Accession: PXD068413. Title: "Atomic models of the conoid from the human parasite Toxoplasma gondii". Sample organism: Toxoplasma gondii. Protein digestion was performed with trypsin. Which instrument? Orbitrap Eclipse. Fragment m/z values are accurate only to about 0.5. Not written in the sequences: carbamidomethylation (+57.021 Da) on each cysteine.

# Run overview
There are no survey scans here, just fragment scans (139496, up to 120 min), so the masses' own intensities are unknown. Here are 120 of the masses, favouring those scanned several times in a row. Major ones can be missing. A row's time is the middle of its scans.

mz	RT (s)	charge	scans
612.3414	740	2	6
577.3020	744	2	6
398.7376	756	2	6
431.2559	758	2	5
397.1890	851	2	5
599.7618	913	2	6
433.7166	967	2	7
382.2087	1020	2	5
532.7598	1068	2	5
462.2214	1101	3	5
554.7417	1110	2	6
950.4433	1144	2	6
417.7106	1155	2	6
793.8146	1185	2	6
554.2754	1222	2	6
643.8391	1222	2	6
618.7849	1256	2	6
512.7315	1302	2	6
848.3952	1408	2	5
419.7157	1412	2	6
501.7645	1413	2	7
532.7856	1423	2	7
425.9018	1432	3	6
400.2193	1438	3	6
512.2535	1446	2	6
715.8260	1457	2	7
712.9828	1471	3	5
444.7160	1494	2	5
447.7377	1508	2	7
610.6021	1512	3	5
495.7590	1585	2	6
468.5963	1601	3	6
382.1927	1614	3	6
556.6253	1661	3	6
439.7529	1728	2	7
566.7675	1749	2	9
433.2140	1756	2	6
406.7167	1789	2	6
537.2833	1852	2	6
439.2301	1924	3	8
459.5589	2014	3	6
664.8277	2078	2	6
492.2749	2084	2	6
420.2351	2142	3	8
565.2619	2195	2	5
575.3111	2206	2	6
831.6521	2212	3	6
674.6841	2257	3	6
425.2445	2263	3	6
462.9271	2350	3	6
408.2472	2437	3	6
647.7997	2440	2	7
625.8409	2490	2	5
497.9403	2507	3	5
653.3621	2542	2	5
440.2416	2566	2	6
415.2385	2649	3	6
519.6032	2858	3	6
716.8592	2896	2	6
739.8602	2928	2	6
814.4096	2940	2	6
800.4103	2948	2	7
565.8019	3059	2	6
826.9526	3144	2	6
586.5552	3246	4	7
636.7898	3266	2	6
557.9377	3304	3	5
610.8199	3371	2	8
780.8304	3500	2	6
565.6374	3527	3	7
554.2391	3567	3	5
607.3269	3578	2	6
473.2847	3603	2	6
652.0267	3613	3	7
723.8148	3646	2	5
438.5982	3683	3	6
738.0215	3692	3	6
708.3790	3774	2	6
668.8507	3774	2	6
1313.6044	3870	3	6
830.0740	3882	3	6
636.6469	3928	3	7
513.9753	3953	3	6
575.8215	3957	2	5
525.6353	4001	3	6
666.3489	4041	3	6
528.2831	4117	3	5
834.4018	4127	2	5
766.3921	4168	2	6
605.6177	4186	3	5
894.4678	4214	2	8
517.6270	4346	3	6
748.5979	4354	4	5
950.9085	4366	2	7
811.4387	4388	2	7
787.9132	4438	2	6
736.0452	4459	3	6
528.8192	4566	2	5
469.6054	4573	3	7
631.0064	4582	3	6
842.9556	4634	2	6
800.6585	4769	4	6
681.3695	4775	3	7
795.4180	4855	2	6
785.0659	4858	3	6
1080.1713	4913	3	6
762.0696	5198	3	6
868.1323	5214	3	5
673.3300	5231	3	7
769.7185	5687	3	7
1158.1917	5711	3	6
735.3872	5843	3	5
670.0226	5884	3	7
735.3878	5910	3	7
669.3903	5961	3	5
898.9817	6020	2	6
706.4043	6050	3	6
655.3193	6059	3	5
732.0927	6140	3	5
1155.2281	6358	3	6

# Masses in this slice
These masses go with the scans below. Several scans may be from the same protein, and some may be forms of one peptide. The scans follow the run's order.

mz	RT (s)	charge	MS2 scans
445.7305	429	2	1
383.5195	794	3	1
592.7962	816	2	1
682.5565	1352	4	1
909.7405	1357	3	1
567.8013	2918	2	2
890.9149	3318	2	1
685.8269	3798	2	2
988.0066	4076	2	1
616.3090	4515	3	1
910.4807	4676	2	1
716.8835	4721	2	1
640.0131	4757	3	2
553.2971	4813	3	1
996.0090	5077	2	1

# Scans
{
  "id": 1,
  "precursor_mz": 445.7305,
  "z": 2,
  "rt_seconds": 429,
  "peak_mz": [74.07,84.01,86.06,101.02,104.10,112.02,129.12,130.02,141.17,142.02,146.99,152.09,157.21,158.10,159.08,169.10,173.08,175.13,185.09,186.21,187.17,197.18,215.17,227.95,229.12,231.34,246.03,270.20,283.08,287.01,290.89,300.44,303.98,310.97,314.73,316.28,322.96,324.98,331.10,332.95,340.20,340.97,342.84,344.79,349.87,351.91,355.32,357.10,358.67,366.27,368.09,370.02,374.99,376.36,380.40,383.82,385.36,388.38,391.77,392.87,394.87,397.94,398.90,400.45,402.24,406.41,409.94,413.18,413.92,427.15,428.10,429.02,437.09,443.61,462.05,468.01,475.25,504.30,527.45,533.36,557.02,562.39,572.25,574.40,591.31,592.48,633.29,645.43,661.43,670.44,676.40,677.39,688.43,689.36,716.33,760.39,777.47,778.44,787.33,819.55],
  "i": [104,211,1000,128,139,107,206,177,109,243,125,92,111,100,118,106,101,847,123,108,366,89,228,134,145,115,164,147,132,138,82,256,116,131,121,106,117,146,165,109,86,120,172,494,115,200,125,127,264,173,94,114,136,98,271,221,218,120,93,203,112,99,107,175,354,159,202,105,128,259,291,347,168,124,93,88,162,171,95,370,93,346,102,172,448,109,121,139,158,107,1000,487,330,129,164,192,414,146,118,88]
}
Interpretation: unassigned

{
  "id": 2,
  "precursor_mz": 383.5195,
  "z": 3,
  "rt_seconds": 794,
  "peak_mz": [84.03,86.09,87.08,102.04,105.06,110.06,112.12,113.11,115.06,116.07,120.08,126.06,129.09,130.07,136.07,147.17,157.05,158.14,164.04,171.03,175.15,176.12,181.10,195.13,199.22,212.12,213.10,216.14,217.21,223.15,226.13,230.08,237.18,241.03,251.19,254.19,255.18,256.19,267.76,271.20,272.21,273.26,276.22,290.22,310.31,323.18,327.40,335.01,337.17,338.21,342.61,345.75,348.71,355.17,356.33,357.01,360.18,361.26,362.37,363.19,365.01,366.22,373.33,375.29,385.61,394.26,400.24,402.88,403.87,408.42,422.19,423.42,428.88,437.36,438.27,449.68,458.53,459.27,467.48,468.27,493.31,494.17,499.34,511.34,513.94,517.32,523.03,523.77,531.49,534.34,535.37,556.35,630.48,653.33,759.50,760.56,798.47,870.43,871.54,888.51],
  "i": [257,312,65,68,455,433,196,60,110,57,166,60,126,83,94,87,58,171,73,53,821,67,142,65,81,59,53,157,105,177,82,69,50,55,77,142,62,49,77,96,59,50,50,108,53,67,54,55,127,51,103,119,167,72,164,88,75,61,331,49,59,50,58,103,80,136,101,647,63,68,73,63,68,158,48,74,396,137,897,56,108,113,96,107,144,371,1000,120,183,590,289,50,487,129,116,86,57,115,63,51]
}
Interpretation: SQENRPFDR
Match confidence: almost certain, 99%
Could also be: nothing close
Peak annotations:
| m/z | ion |
|---|---|
| 175.15 | y1 |
| 290.22 | y2 |
| 437.36 | y3 |
| 534.34 | y4 |
| 267.76 | y4²⁺ |
| 345.75 | y5²⁺ |
| 402.88 | y6²⁺ |
| 467.48 | y7²⁺ |
| 531.49 | y8²⁺ |
| 216.14 | b2 |
| 459.27 | b4 |
| 357.01 | b6²⁺ |
| 158.14 | y1-NH3 |
| 120.08 | imm(F) |
| 438.27 | y3 13C |

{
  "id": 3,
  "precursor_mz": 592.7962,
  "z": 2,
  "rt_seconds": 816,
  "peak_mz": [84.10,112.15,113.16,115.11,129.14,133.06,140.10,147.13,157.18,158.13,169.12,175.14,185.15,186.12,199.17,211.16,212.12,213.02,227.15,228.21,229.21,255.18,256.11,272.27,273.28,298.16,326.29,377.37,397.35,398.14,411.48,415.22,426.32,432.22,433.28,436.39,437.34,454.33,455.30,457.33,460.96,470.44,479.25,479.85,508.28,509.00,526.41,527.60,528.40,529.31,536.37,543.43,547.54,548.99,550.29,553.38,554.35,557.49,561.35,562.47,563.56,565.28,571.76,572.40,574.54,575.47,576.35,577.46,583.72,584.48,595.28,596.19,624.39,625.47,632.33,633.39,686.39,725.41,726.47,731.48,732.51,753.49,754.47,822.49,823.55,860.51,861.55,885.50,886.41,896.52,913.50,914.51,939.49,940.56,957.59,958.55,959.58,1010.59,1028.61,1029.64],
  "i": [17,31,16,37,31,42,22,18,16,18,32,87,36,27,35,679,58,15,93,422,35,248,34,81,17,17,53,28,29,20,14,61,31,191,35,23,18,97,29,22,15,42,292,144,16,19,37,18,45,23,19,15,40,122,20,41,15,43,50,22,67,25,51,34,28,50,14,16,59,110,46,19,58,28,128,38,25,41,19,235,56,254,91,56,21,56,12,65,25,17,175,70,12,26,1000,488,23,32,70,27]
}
Interpretation: ARPEVAECPR
Match confidence: almost certain, 99%
Could also be: nothing close
Peak annotations:
| m/z | ion |
|---|---|
| 175.14 | y1 |
| 272.27 | y2 |
| 432.22 | y3 |
| 561.35 | y4 |
| 632.33 | y5 |
| 731.48 | y6 |
| 860.51 | y7 |
| 957.59 | y8 |
| 479.25 | y8²⁺ |
| 228.21 | b2 |
| 454.33 | b4 |
| 553.38 | b5 |
| 624.39 | b6 |
| 753.49 | b7 |
| 913.50 | b8 |
| 1010.59 | b9 |
| 255.18 | y2-NH3 |
| 415.22 | y3-NH3 |
| 940.56 | y8-NH3 |
| 211.16 | b2-NH3 |
| 436.39 | b4-H2O |
| 426.32 | a4 |
| 885.50 | a8 |
| 433.28 | y3 13C |
| 455.30 | b4 13C |
| 554.35 | b5 13C |
| 562.47 | y4 13C |
| 625.47 | b6 13C |
| 633.39 | y5 13C |
| 732.51 | y6 13C |
| 754.47 | b7 13C |
| 861.55 | y7 13C |
| 914.51 | b8 13C |
| 958.55 | y8 13C |

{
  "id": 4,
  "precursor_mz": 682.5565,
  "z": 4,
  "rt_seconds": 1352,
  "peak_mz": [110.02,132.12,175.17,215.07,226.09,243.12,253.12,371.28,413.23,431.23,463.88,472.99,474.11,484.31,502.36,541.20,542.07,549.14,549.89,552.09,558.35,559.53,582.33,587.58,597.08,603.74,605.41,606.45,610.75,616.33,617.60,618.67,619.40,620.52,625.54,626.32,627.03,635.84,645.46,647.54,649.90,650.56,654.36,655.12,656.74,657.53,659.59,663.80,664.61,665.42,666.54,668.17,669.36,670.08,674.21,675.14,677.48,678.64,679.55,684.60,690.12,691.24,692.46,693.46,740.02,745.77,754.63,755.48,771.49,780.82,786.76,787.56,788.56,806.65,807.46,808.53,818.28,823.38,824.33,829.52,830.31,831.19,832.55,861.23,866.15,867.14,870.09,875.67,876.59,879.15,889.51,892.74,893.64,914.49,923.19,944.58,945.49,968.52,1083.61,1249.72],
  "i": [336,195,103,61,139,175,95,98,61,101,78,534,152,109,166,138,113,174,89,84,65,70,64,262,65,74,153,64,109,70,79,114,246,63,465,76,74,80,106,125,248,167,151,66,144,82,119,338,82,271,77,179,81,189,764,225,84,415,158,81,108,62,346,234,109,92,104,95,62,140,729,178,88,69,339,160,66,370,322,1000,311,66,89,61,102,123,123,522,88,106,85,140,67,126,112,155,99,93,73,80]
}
Interpretation: NQQGARPTDDHEEPAHHDSPFWR
Match confidence: almost certain, 99%
Could also be: nothing close
Peak annotations:
| m/z | ion |
|---|---|
| 175.17 | y1 |
| 605.41 | y4 |
| 692.46 | y5 |
| 807.46 | y6 |
| 944.58 | y7 |
| 472.99 | y7²⁺ |
| 1249.72 | y10 |
| 625.54 | y10²⁺ |
| 690.12 | y11²⁺ |
| 754.63 | y12²⁺ |
| 549.14 | y13³⁺ |
| 659.59 | y16³⁺ |
| 786.76 | y20³⁺ |
| 829.52 | y21³⁺ |
| 243.12 | b2 |
| 371.28 | b3 |
| 968.52 | b9 |
| 1083.61 | b10 |
| 610.75 | b11²⁺ |
| 740.02 | b13²⁺ |
| 549.89 | b15³⁺ |
| 892.74 | b16²⁺ |
| 110.02 | imm(H) |
| 606.45 | y4 13C |
| 808.53 | y6 13C |
| 945.49 | y7 13C |

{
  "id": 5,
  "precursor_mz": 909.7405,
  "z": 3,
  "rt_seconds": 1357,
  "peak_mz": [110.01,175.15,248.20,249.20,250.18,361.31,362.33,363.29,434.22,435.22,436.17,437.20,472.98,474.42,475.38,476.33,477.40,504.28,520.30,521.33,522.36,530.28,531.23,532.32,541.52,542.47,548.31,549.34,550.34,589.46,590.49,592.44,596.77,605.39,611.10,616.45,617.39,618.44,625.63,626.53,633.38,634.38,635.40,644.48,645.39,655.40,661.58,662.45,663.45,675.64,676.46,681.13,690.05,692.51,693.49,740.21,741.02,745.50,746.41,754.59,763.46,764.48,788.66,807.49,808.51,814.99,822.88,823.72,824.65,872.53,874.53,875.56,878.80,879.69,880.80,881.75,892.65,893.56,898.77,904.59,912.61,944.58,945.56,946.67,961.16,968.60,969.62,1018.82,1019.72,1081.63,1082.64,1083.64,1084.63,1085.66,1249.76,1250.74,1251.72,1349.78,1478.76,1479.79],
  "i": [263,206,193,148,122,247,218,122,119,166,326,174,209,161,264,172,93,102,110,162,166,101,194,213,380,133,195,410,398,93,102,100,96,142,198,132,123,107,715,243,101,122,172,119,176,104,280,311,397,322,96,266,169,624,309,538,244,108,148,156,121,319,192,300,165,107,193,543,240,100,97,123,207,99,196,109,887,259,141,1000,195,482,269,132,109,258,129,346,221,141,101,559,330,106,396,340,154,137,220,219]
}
Same neutral mass as scan 4, in a different charge state and at about the same time. Recurring here: that scan's y5, y6, y7, y7²⁺, y10, y11²⁺, y12²⁺ and y13³⁺.
Interpretation: NQQGARPTDDHEEPAHHDSPFWR
Match confidence: almost certain, 99%
Could also be: nothing close
Peak annotations:
| m/z | ion |
|---|---|
| 175.15 | y1 |
| 361.31 | y2 |
| 605.39 | y4 |
| 692.51 | y5 |
| 807.49 | y6 |
| 944.58 | y7 |
| 472.98 | y7²⁺ |
| 1081.63 | y8 |
| 541.52 | y8²⁺ |
| 1249.76 | y10 |
| 690.05 | y11²⁺ |
| 754.59 | y12²⁺ |
| 549.34 | y13³⁺ |
| 880.80 | y14²⁺ |
| 655.40 | b6 |
| 968.60 | b9 |
| 1083.64 | b10 |
| 611.10 | b11²⁺ |
| 1349.78 | b12 |
| 675.64 | b12²⁺ |
| 1478.76 | b13 |
| 740.21 | b13²⁺ |
| 788.66 | b14²⁺ |
| 892.65 | b16²⁺ |
| 961.16 | b17²⁺ |
| 1018.82 | b18²⁺ |
| 625.63 | y10²⁺ or y15³⁺ |
| 693.49 | y5 13C |
| 808.51 | y6 13C |
| 945.56 | y7 13C |
| 969.62 | b9 13C |
| 1082.64 | y8 13C |
| 1084.63 | b10 13C |
| 1250.74 | y10 13C |
| 1479.79 | b13 13C |

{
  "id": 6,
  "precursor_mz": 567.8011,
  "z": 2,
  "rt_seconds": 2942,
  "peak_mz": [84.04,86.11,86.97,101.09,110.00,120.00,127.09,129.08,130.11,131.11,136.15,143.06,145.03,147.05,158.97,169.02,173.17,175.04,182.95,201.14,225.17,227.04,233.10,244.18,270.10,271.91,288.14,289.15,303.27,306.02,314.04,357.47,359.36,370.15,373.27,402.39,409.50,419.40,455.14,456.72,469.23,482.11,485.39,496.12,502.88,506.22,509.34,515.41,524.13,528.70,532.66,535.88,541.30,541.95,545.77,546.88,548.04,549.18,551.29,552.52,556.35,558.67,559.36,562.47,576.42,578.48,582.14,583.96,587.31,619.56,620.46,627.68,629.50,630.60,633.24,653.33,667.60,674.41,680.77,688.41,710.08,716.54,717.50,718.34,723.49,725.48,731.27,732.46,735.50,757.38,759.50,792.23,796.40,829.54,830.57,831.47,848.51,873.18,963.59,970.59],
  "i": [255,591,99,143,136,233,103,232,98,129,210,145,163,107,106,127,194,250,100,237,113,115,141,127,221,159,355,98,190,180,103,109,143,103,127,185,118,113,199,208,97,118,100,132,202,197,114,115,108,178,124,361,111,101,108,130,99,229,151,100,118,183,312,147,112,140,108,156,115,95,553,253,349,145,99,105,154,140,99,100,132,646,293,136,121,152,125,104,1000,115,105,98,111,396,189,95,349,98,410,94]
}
Interpretation: SAM[Oxidation]ISNLLGGR
Match confidence: almost certain, 99%
Could also be: nothing close
Peak annotations:
| m/z | ion |
|---|---|
| 175.04 | y1 |
| 402.39 | y4 |
| 515.41 | y5 |
| 629.50 | y6 |
| 716.54 | y7 |
| 829.54 | y8 |
| 158.97 | b2 |
| 306.02 | b3 |
| 419.40 | b4 |
| 506.22 | b5 |
| 620.46 | b6 |
| 288.14 | b3-H2O |
| 131.11 | a2 |
| 86.11 | imm(L/I) |
| 630.60 | y6 13C |
| 717.50 | y7 13C |
| 830.57 | y8 13C |

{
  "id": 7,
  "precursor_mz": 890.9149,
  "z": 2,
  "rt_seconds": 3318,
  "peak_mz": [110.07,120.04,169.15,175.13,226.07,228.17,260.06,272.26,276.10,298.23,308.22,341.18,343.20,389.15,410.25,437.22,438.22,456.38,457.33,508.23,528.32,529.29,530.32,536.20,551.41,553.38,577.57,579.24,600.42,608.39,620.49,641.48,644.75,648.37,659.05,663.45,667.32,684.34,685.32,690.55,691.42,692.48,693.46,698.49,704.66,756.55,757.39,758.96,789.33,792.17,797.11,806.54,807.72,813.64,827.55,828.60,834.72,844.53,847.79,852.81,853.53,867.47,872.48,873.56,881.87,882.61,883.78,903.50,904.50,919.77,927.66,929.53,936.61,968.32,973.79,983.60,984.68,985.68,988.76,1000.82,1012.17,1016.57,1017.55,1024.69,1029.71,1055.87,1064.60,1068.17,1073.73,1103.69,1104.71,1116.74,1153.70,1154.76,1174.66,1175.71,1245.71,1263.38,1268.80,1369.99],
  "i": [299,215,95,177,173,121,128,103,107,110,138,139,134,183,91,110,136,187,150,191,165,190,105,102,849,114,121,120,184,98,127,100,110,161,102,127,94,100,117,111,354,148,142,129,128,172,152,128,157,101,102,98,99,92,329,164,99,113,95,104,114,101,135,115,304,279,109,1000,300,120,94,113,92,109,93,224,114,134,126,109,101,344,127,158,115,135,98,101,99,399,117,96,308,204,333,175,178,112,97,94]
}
Interpretation: VCEFAASLPDGGTAETR
Match confidence: almost certain, 99%
Could also be: nothing close
Peak annotations:
| m/z | ion |
|---|---|
| 175.13 | y1 |
| 276.10 | y2 |
| 691.42 | y7 |
| 806.54 | y8 |
| 903.50 | y9 |
| 1016.57 | y10 |
| 1103.69 | y11 |
| 1174.66 | y12 |
| 1245.71 | y13 |
| 260.06 | b2 |
| 389.15 | b3 |
| 536.20 | b4 |
| 881.87 | prec-H2O²⁺ |
| 120.04 | imm(F) |
| 692.48 | y7 13C |
| 904.50 | y9 13C |
| 1017.55 | y10 13C |
| 1104.71 | y11 13C |
| 1175.71 | y12 13C |

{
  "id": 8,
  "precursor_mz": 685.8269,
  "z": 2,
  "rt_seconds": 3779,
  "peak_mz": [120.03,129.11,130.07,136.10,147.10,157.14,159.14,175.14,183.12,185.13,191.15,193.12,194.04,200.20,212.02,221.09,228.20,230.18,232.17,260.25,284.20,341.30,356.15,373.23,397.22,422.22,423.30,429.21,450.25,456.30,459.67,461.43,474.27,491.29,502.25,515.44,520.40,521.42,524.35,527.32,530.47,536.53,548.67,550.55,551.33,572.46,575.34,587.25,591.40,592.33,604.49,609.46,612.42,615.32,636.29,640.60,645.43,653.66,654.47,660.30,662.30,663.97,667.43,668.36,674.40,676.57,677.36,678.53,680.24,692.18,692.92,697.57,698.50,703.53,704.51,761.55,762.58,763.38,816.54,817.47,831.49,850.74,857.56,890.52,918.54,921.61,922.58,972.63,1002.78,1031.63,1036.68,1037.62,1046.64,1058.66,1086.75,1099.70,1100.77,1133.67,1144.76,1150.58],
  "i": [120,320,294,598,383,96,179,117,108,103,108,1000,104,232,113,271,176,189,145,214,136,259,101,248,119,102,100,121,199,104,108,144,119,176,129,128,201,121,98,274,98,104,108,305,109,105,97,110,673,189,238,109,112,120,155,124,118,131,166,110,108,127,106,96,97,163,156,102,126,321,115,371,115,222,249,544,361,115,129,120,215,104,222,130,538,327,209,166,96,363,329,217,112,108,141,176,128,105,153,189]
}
Interpretation: GYNDCGIAM[Oxidation]LIK
Match confidence: almost certain, 99%
Could also be: nothing close
Peak annotations:
| m/z | ion |
|---|---|
| 147.10 | y1 |
| 260.25 | y2 |
| 373.23 | y3 |
| 520.40 | y4 |
| 591.40 | y5 |
| 704.51 | y6 |
| 761.55 | y7 |
| 921.61 | y8 |
| 461.43 | y8²⁺ |
| 1036.68 | y9 |
| 1150.58 | y10 |
| 221.09 | b2 |
| 450.25 | b4 |
| 129.11 | y1-H2O |
| 193.12 | a2 |
| 422.22 | a4 |
| 136.10 | imm(Y) |
| 922.58 | y8 13C |
| 1037.62 | y9 13C |

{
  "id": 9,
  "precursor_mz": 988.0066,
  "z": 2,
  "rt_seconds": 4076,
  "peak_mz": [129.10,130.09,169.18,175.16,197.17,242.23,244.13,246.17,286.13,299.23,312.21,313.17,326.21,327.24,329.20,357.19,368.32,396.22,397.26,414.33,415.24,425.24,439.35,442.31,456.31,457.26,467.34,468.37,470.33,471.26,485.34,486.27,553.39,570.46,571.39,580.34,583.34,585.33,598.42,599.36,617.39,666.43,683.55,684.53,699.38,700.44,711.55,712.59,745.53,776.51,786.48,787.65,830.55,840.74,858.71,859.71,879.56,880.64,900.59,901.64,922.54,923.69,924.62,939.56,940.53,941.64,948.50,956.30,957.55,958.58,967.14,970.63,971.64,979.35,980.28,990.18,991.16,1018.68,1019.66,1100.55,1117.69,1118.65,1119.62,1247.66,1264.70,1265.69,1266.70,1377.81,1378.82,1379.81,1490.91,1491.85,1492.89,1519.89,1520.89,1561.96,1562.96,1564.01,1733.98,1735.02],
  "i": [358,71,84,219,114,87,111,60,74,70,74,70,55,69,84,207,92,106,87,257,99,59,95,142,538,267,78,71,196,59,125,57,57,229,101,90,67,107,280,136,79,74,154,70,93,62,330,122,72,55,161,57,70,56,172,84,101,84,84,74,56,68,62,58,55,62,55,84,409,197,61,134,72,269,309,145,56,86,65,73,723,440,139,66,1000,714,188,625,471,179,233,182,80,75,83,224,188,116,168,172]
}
Interpretation: KLGDALLFCGNSNEPLAR
Match confidence: almost certain, 99%
Could also be: nothing close
Peak annotations:
| m/z | ion |
|---|---|
| 175.16 | y1 |
| 246.17 | y2 |
| 456.31 | y4 |
| 585.33 | y5 |
| 699.38 | y6 |
| 786.48 | y7 |
| 900.59 | y8 |
| 957.55 | y9 |
| 1117.69 | y10 |
| 1264.70 | y11 |
| 1377.81 | y12 |
| 1490.91 | y13 |
| 1561.96 | y14 |
| 1733.98 | y16 |
| 242.23 | b2 |
| 299.23 | b3 |
| 414.33 | b4 |
| 485.34 | b5 |
| 598.42 | b6 |
| 711.55 | b7 |
| 858.71 | b8 |
| 1018.68 | b9 |
| 1519.89 | b14 |
| 439.35 | y4-NH3 |
| 939.56 | y9-H2O |
| 1100.55 | y10-NH3 |
| 1247.66 | y11-NH3 |
| 396.22 | b4-H2O |
| 467.34 | b5-H2O |
| 580.34 | b6-H2O |
| 840.74 | b8-H2O |
| 570.46 | a6 |
| 683.55 | a7 |
| 979.35 | prec-H2O²⁺ |
| 415.24 | b4 13C |
| 599.36 | b6 13C |
| 712.59 | b7 13C |
| 787.65 | y7 13C |
| 859.71 | b8 13C |
| 958.58 | y9 13C |
| 1019.66 | b9 13C |
| 1118.65 | y10 13C |
| 1265.69 | y11 13C |
| 1378.82 | y12 13C |
| 1491.85 | y13 13C |
| 1520.89 | b14 13C |
| 1562.96 | y14 13C |
| 1735.02 | y16 13C |

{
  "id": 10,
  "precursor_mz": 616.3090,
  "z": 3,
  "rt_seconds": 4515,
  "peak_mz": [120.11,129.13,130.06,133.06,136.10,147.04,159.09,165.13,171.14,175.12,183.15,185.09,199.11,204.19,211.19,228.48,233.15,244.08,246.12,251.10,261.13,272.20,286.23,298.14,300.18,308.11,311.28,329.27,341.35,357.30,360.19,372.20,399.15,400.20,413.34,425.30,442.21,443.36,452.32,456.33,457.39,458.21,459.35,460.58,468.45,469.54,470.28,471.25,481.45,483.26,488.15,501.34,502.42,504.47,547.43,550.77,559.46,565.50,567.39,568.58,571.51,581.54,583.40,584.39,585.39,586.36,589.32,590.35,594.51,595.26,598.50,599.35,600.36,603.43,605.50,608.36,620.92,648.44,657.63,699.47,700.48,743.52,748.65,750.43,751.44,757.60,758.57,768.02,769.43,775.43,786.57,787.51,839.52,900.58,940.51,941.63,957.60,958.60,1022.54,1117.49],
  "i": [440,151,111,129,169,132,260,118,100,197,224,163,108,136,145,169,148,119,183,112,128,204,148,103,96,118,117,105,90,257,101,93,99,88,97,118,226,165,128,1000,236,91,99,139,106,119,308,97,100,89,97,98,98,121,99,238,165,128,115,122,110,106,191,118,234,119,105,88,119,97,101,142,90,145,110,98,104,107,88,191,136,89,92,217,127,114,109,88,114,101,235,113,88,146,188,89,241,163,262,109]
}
Relative to scan 9, the neutral mass is about 128.09 Da lighter. Shared peaks include that scan's y2, y4, y5, y6, y7, y8, y9 and y10. Shifted by that mass: that scan's b3 to 171.14 (b2 here), b4 to 286.23 (b3 here), b5 to 357.30 (b4 here), b6 to 470.28 (b5 here), b7 to 583.40 (b6 here).
Interpretation: LGDALLFCGNSNEPLAR
Match confidence: almost certain, 99%
Could also be: nothing close
Peak annotations:
| m/z | ion |
|---|---|
| 175.12 | y1 |
| 246.12 | y2 |
| 456.33 | y4 |
| 585.39 | y5 |
| 699.47 | y6 |
| 786.57 | y7 |
| 900.58 | y8 |
| 957.60 | y9 |
| 1117.49 | y10 |
| 559.46 | y10²⁺ |
| 171.14 | b2 |
| 286.23 | b3 |
| 357.30 | b4 |
| 470.28 | b5 |
| 583.40 | b6 |
| 567.39 | y5-H2O |
| 769.43 | y7-NH3 |
| 452.32 | b5-H2O |
| 120.11 | imm(F) |
| 457.39 | y4 13C |
| 471.25 | b5 13C |
| 586.36 | y5 13C |
| 787.51 | y7 13C |
| 958.60 | y9 13C |

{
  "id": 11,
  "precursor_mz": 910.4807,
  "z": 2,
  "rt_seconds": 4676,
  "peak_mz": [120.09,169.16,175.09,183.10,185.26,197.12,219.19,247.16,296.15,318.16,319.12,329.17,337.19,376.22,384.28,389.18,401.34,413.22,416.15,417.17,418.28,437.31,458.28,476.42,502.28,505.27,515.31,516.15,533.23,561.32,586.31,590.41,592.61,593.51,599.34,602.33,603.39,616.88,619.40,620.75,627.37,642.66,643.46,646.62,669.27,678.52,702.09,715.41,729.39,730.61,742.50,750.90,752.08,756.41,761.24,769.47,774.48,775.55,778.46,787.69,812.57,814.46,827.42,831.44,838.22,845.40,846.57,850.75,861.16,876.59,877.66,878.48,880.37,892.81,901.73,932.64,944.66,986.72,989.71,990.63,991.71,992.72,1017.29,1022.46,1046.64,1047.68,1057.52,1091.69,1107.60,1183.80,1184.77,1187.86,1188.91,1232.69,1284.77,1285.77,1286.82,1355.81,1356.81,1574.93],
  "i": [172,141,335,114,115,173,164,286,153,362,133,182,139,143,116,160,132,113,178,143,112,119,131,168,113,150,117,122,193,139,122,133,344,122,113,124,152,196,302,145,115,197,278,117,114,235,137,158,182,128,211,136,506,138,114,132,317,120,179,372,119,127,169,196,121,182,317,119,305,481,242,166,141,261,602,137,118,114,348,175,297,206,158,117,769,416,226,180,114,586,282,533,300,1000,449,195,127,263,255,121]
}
Interpretation: VFAFATHGLFSGPAIER
Match confidence: almost certain, 99%
Could also be: nothing close
Peak annotations:
| m/z | ion |
|---|---|
| 175.09 | y1 |
| 729.39 | y7 |
| 876.59 | y8 |
| 989.71 | y9 |
| 1046.64 | y10 |
| 1183.80 | y11 |
| 592.61 | y11²⁺ |
| 1284.77 | y12 |
| 1355.81 | y13 |
| 678.52 | y13²⁺ |
| 752.08 | y14²⁺ |
| 787.69 | y15²⁺ |
| 861.16 | y16²⁺ |
| 247.16 | b2 |
| 318.16 | b3 |
| 774.48 | b7 |
| 831.44 | b8 |
| 944.66 | b9 |
| 1091.69 | b10 |
| 619.40 | b6-H2O |
| 756.41 | b7-H2O |
| 219.19 | a2 |
| 437.31 | a4 |
| 901.73 | prec-H2O²⁺ |
| 120.09 | imm(F) |
| 775.55 | b7 13C |
| 877.66 | y8 13C |
| 990.63 | y9 13C |
| 1047.68 | y10 13C |
| 1184.77 | y11 13C |
| 1285.77 | y12 13C |
| 1356.81 | y13 13C |

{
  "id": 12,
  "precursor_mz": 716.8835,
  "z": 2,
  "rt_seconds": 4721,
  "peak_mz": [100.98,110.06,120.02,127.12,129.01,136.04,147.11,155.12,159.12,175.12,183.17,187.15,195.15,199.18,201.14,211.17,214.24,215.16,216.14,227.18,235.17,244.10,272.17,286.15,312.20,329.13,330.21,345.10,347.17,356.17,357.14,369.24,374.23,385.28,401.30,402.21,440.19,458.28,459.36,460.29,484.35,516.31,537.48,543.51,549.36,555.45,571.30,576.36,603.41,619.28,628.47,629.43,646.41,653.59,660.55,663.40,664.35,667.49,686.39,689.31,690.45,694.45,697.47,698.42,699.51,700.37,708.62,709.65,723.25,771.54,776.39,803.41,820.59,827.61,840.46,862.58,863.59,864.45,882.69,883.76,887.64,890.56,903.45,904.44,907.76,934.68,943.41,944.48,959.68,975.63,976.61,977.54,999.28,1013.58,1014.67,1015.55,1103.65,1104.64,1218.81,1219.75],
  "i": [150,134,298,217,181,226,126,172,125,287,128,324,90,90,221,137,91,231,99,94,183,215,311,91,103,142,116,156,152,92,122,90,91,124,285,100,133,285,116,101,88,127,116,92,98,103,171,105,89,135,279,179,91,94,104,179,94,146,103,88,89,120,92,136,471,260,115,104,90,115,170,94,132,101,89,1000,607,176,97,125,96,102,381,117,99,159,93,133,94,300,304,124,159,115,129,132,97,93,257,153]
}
Interpretation: ITDQIYAGWLPR
Match confidence: almost certain, 99%
Could also be: nothing close
Peak annotations:
| m/z | ion |
|---|---|
| 175.12 | y1 |
| 272.17 | y2 |
| 385.28 | y3 |
| 628.47 | y5 |
| 699.51 | y6 |
| 862.58 | y7 |
| 975.63 | y8 |
| 1103.65 | y9 |
| 1218.81 | y10 |
| 660.55 | y11²⁺ |
| 215.16 | b2 |
| 458.28 | b4 |
| 312.20 | b3-H2O |
| 187.15 | a2 |
| 571.30 | b5 or y4 |
| 136.04 | imm(Y) |
| 159.12 | imm(W) |
| 459.36 | b4 13C |
| 700.37 | y6 13C |
| 863.59 | y7 13C |
| 1219.75 | y10 13C |

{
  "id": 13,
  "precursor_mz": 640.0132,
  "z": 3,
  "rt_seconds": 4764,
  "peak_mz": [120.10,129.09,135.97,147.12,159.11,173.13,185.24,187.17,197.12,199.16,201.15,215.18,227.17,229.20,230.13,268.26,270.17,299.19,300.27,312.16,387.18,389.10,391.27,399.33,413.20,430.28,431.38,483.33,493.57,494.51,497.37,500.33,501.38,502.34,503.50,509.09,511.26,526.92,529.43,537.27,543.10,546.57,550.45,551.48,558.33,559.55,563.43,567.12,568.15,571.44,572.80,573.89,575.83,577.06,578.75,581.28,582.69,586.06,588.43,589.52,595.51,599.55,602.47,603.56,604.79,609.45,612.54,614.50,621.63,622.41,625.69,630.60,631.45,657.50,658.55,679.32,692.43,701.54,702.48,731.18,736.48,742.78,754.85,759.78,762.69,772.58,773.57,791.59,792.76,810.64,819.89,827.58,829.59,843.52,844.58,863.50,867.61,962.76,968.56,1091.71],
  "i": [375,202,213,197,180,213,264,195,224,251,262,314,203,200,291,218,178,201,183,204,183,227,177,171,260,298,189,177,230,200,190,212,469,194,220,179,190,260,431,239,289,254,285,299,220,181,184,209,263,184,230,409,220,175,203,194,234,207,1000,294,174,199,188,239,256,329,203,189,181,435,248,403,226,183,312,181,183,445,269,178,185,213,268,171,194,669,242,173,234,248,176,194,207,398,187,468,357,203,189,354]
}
Interpretation: LTALTDGSGSTAAALSAALAR
Match confidence: almost certain, 99%
Could also be: nothing close
Peak annotations:
| m/z | ion |
|---|---|
| 430.28 | y4 |
| 501.38 | y5 |
| 588.43 | y6 |
| 701.54 | y7 |
| 772.58 | y8 |
| 843.52 | y9 |
| 215.18 | b2 |
| 399.33 | b4 |
| 500.33 | b5 |
| 573.89 | b13²⁺ |
| 609.45 | b14²⁺ |
| 229.20 | y2-NH3 |
| 268.26 | b3-H2O |
| 529.43 | b12-H2O²⁺ |
| 863.50 | b20-H2O²⁺ |
| 187.17 | a2 |
| 502.34 | y5 13C |
| 589.52 | y6 13C |
| 773.57 | y8 13C |
| 844.58 | y9 13C |

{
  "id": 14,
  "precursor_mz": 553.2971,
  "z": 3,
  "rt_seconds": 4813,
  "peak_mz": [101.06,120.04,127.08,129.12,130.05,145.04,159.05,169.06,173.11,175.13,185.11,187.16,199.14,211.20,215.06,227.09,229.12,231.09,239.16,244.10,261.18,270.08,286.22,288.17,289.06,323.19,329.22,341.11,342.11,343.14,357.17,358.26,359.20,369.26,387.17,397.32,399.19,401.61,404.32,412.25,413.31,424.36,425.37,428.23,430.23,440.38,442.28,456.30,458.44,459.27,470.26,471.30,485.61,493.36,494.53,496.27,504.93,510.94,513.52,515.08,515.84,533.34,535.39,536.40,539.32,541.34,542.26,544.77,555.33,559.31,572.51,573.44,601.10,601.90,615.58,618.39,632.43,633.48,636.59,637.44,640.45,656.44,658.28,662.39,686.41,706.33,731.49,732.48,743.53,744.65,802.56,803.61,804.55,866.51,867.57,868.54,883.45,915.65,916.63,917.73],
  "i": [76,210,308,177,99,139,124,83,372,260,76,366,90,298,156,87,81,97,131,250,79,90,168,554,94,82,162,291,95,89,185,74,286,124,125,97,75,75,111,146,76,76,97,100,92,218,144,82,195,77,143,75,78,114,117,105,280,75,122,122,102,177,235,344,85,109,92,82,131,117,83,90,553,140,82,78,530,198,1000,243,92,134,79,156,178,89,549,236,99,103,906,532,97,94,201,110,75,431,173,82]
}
Interpretation: GDDVAGDLLAVVETKR
Match confidence: almost certain, 99%
Could also be: nothing close
Peak annotations:
| m/z | ion |
|---|---|
| 175.13 | y1 |
| 404.32 | y3 |
| 533.34 | y4 |
| 632.43 | y5 |
| 731.49 | y6 |
| 802.56 | y7 |
| 915.65 | y8 |
| 458.44 | y8²⁺ |
| 515.08 | y9²⁺ |
| 572.51 | y10²⁺ |
| 601.10 | y11²⁺ |
| 636.59 | y12²⁺ |
| 743.53 | y14²⁺ |
| 173.11 | b2 |
| 288.17 | b3 |
| 387.17 | b4 |
| 286.22 | y2-NH3 |
| 270.08 | b3-H2O |
| 633.48 | y5 13C |
| 732.48 | y6 13C |
| 803.61 | y7 13C |
| 916.63 | y8 13C |

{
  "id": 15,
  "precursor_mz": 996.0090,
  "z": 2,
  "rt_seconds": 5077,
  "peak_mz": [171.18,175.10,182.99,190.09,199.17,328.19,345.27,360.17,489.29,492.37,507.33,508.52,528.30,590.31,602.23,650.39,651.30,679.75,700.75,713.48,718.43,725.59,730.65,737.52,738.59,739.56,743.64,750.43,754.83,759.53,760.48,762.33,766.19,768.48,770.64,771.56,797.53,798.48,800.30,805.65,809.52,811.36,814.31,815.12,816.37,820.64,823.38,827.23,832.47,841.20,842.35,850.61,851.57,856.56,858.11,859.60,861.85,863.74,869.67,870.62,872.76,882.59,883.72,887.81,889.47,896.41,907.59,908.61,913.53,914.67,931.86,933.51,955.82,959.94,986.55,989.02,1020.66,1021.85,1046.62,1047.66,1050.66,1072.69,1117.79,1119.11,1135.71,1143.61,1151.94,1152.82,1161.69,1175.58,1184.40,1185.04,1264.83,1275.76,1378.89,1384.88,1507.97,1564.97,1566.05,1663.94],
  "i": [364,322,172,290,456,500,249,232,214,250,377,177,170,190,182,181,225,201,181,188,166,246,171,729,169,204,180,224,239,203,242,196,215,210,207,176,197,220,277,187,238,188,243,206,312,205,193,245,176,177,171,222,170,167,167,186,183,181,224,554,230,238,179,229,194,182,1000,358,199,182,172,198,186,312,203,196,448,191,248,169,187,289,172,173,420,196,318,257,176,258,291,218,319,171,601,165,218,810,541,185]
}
Interpretation: VVEVGENEDLGLSSAFGLR
Match confidence: almost certain, 99%
Could also be: nothing close
Peak annotations:
| m/z | ion |
|---|---|
| 175.10 | y1 |
| 345.27 | y3 |
| 492.37 | y4 |
| 650.39 | y6 |
| 737.52 | y7 |
| 850.61 | y8 |
| 907.59 | y9 |
| 1020.66 | y10 |
| 1135.71 | y11 |
| 1264.83 | y12 |
| 1378.89 | y13 |
| 1507.97 | y14 |
| 1564.97 | y15 |
| 1663.94 | y16 |
| 199.17 | b2 |
| 328.19 | b3 |
| 856.56 | b8 |
| 171.18 | a2 |
| 832.47 | y16²⁺ or y8-H2O |
| 738.59 | y7 13C |
| 908.61 | y9 13C |
| 1021.85 | y10 13C |
| 1566.05 | y15 13C |

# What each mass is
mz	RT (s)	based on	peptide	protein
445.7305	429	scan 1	unknown	-
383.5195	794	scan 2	SQENRPFDR	ribose-phosphate diphosphokinase (S8F5K6)
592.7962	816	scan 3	ARPEVAECPR	ribose-phosphate diphosphokinase (S8F5K6)
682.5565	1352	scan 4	NQQGARPTDDHEEPAHHDSPFWR	ribose-phosphate diphosphokinase (S8F5K6)
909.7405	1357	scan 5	NQQGARPTDDHEEPAHHDSPFWR	ribose-phosphate diphosphokinase (S8F5K6)
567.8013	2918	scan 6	SAM[Oxidation]ISNLLGGR	mannosyl-oligosaccharide glucosidase (S8GPY2)
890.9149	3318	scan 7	VCEFAASLPDGGTAETR	mannosyl-oligosaccharide glucosidase (S8GPY2)
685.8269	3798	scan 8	GYNDCGIAM[Oxidation]LIK	ribose-phosphate diphosphokinase (S8F5K6)
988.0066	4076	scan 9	KLGDALLFCGNSNEPLAR	ribose-phosphate diphosphokinase (S8F5K6)
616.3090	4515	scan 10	LGDALLFCGNSNEPLAR	ribose-phosphate diphosphokinase (S8F5K6)
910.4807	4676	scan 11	VFAFATHGLFSGPAIER	ribose-phosphate diphosphokinase (S8F5K6)
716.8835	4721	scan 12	ITDQIYAGWLPR	mannosyl-oligosaccharide glucosidase (S8GPY2)
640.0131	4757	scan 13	LTALTDGSGSTAAALSAALAR	mannosyl-oligosaccharide glucosidase (S8GPY2)
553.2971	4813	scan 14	GDDVAGDLLAVVETKR	mannosyl-oligosaccharide glucosidase (S8GPY2)
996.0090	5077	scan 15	VVEVGENEDLGLSSAFGLR	mannosyl-oligosaccharide glucosidase (S8GPY2)

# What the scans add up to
- Scans 2, 3, 4, 5, 8, 9, 10 and 11: 7 peptides of ribose-phosphate diphosphokinase (TGME49_220100, S8F5K6). These scans cover residues 202-251, 423-434, 484-500 and 517-526 of its 557 residues.
- Scans 6, 7, 12, 13, 14 and 15: 6 peptides of mannosyl-oligosaccharide glucosidase (TGME49_242020, S8GPY2). These scans cover residues 334-349, 581-591, 698-709, 826-846, 968-984 and 1249-1267 of its 1384 residues.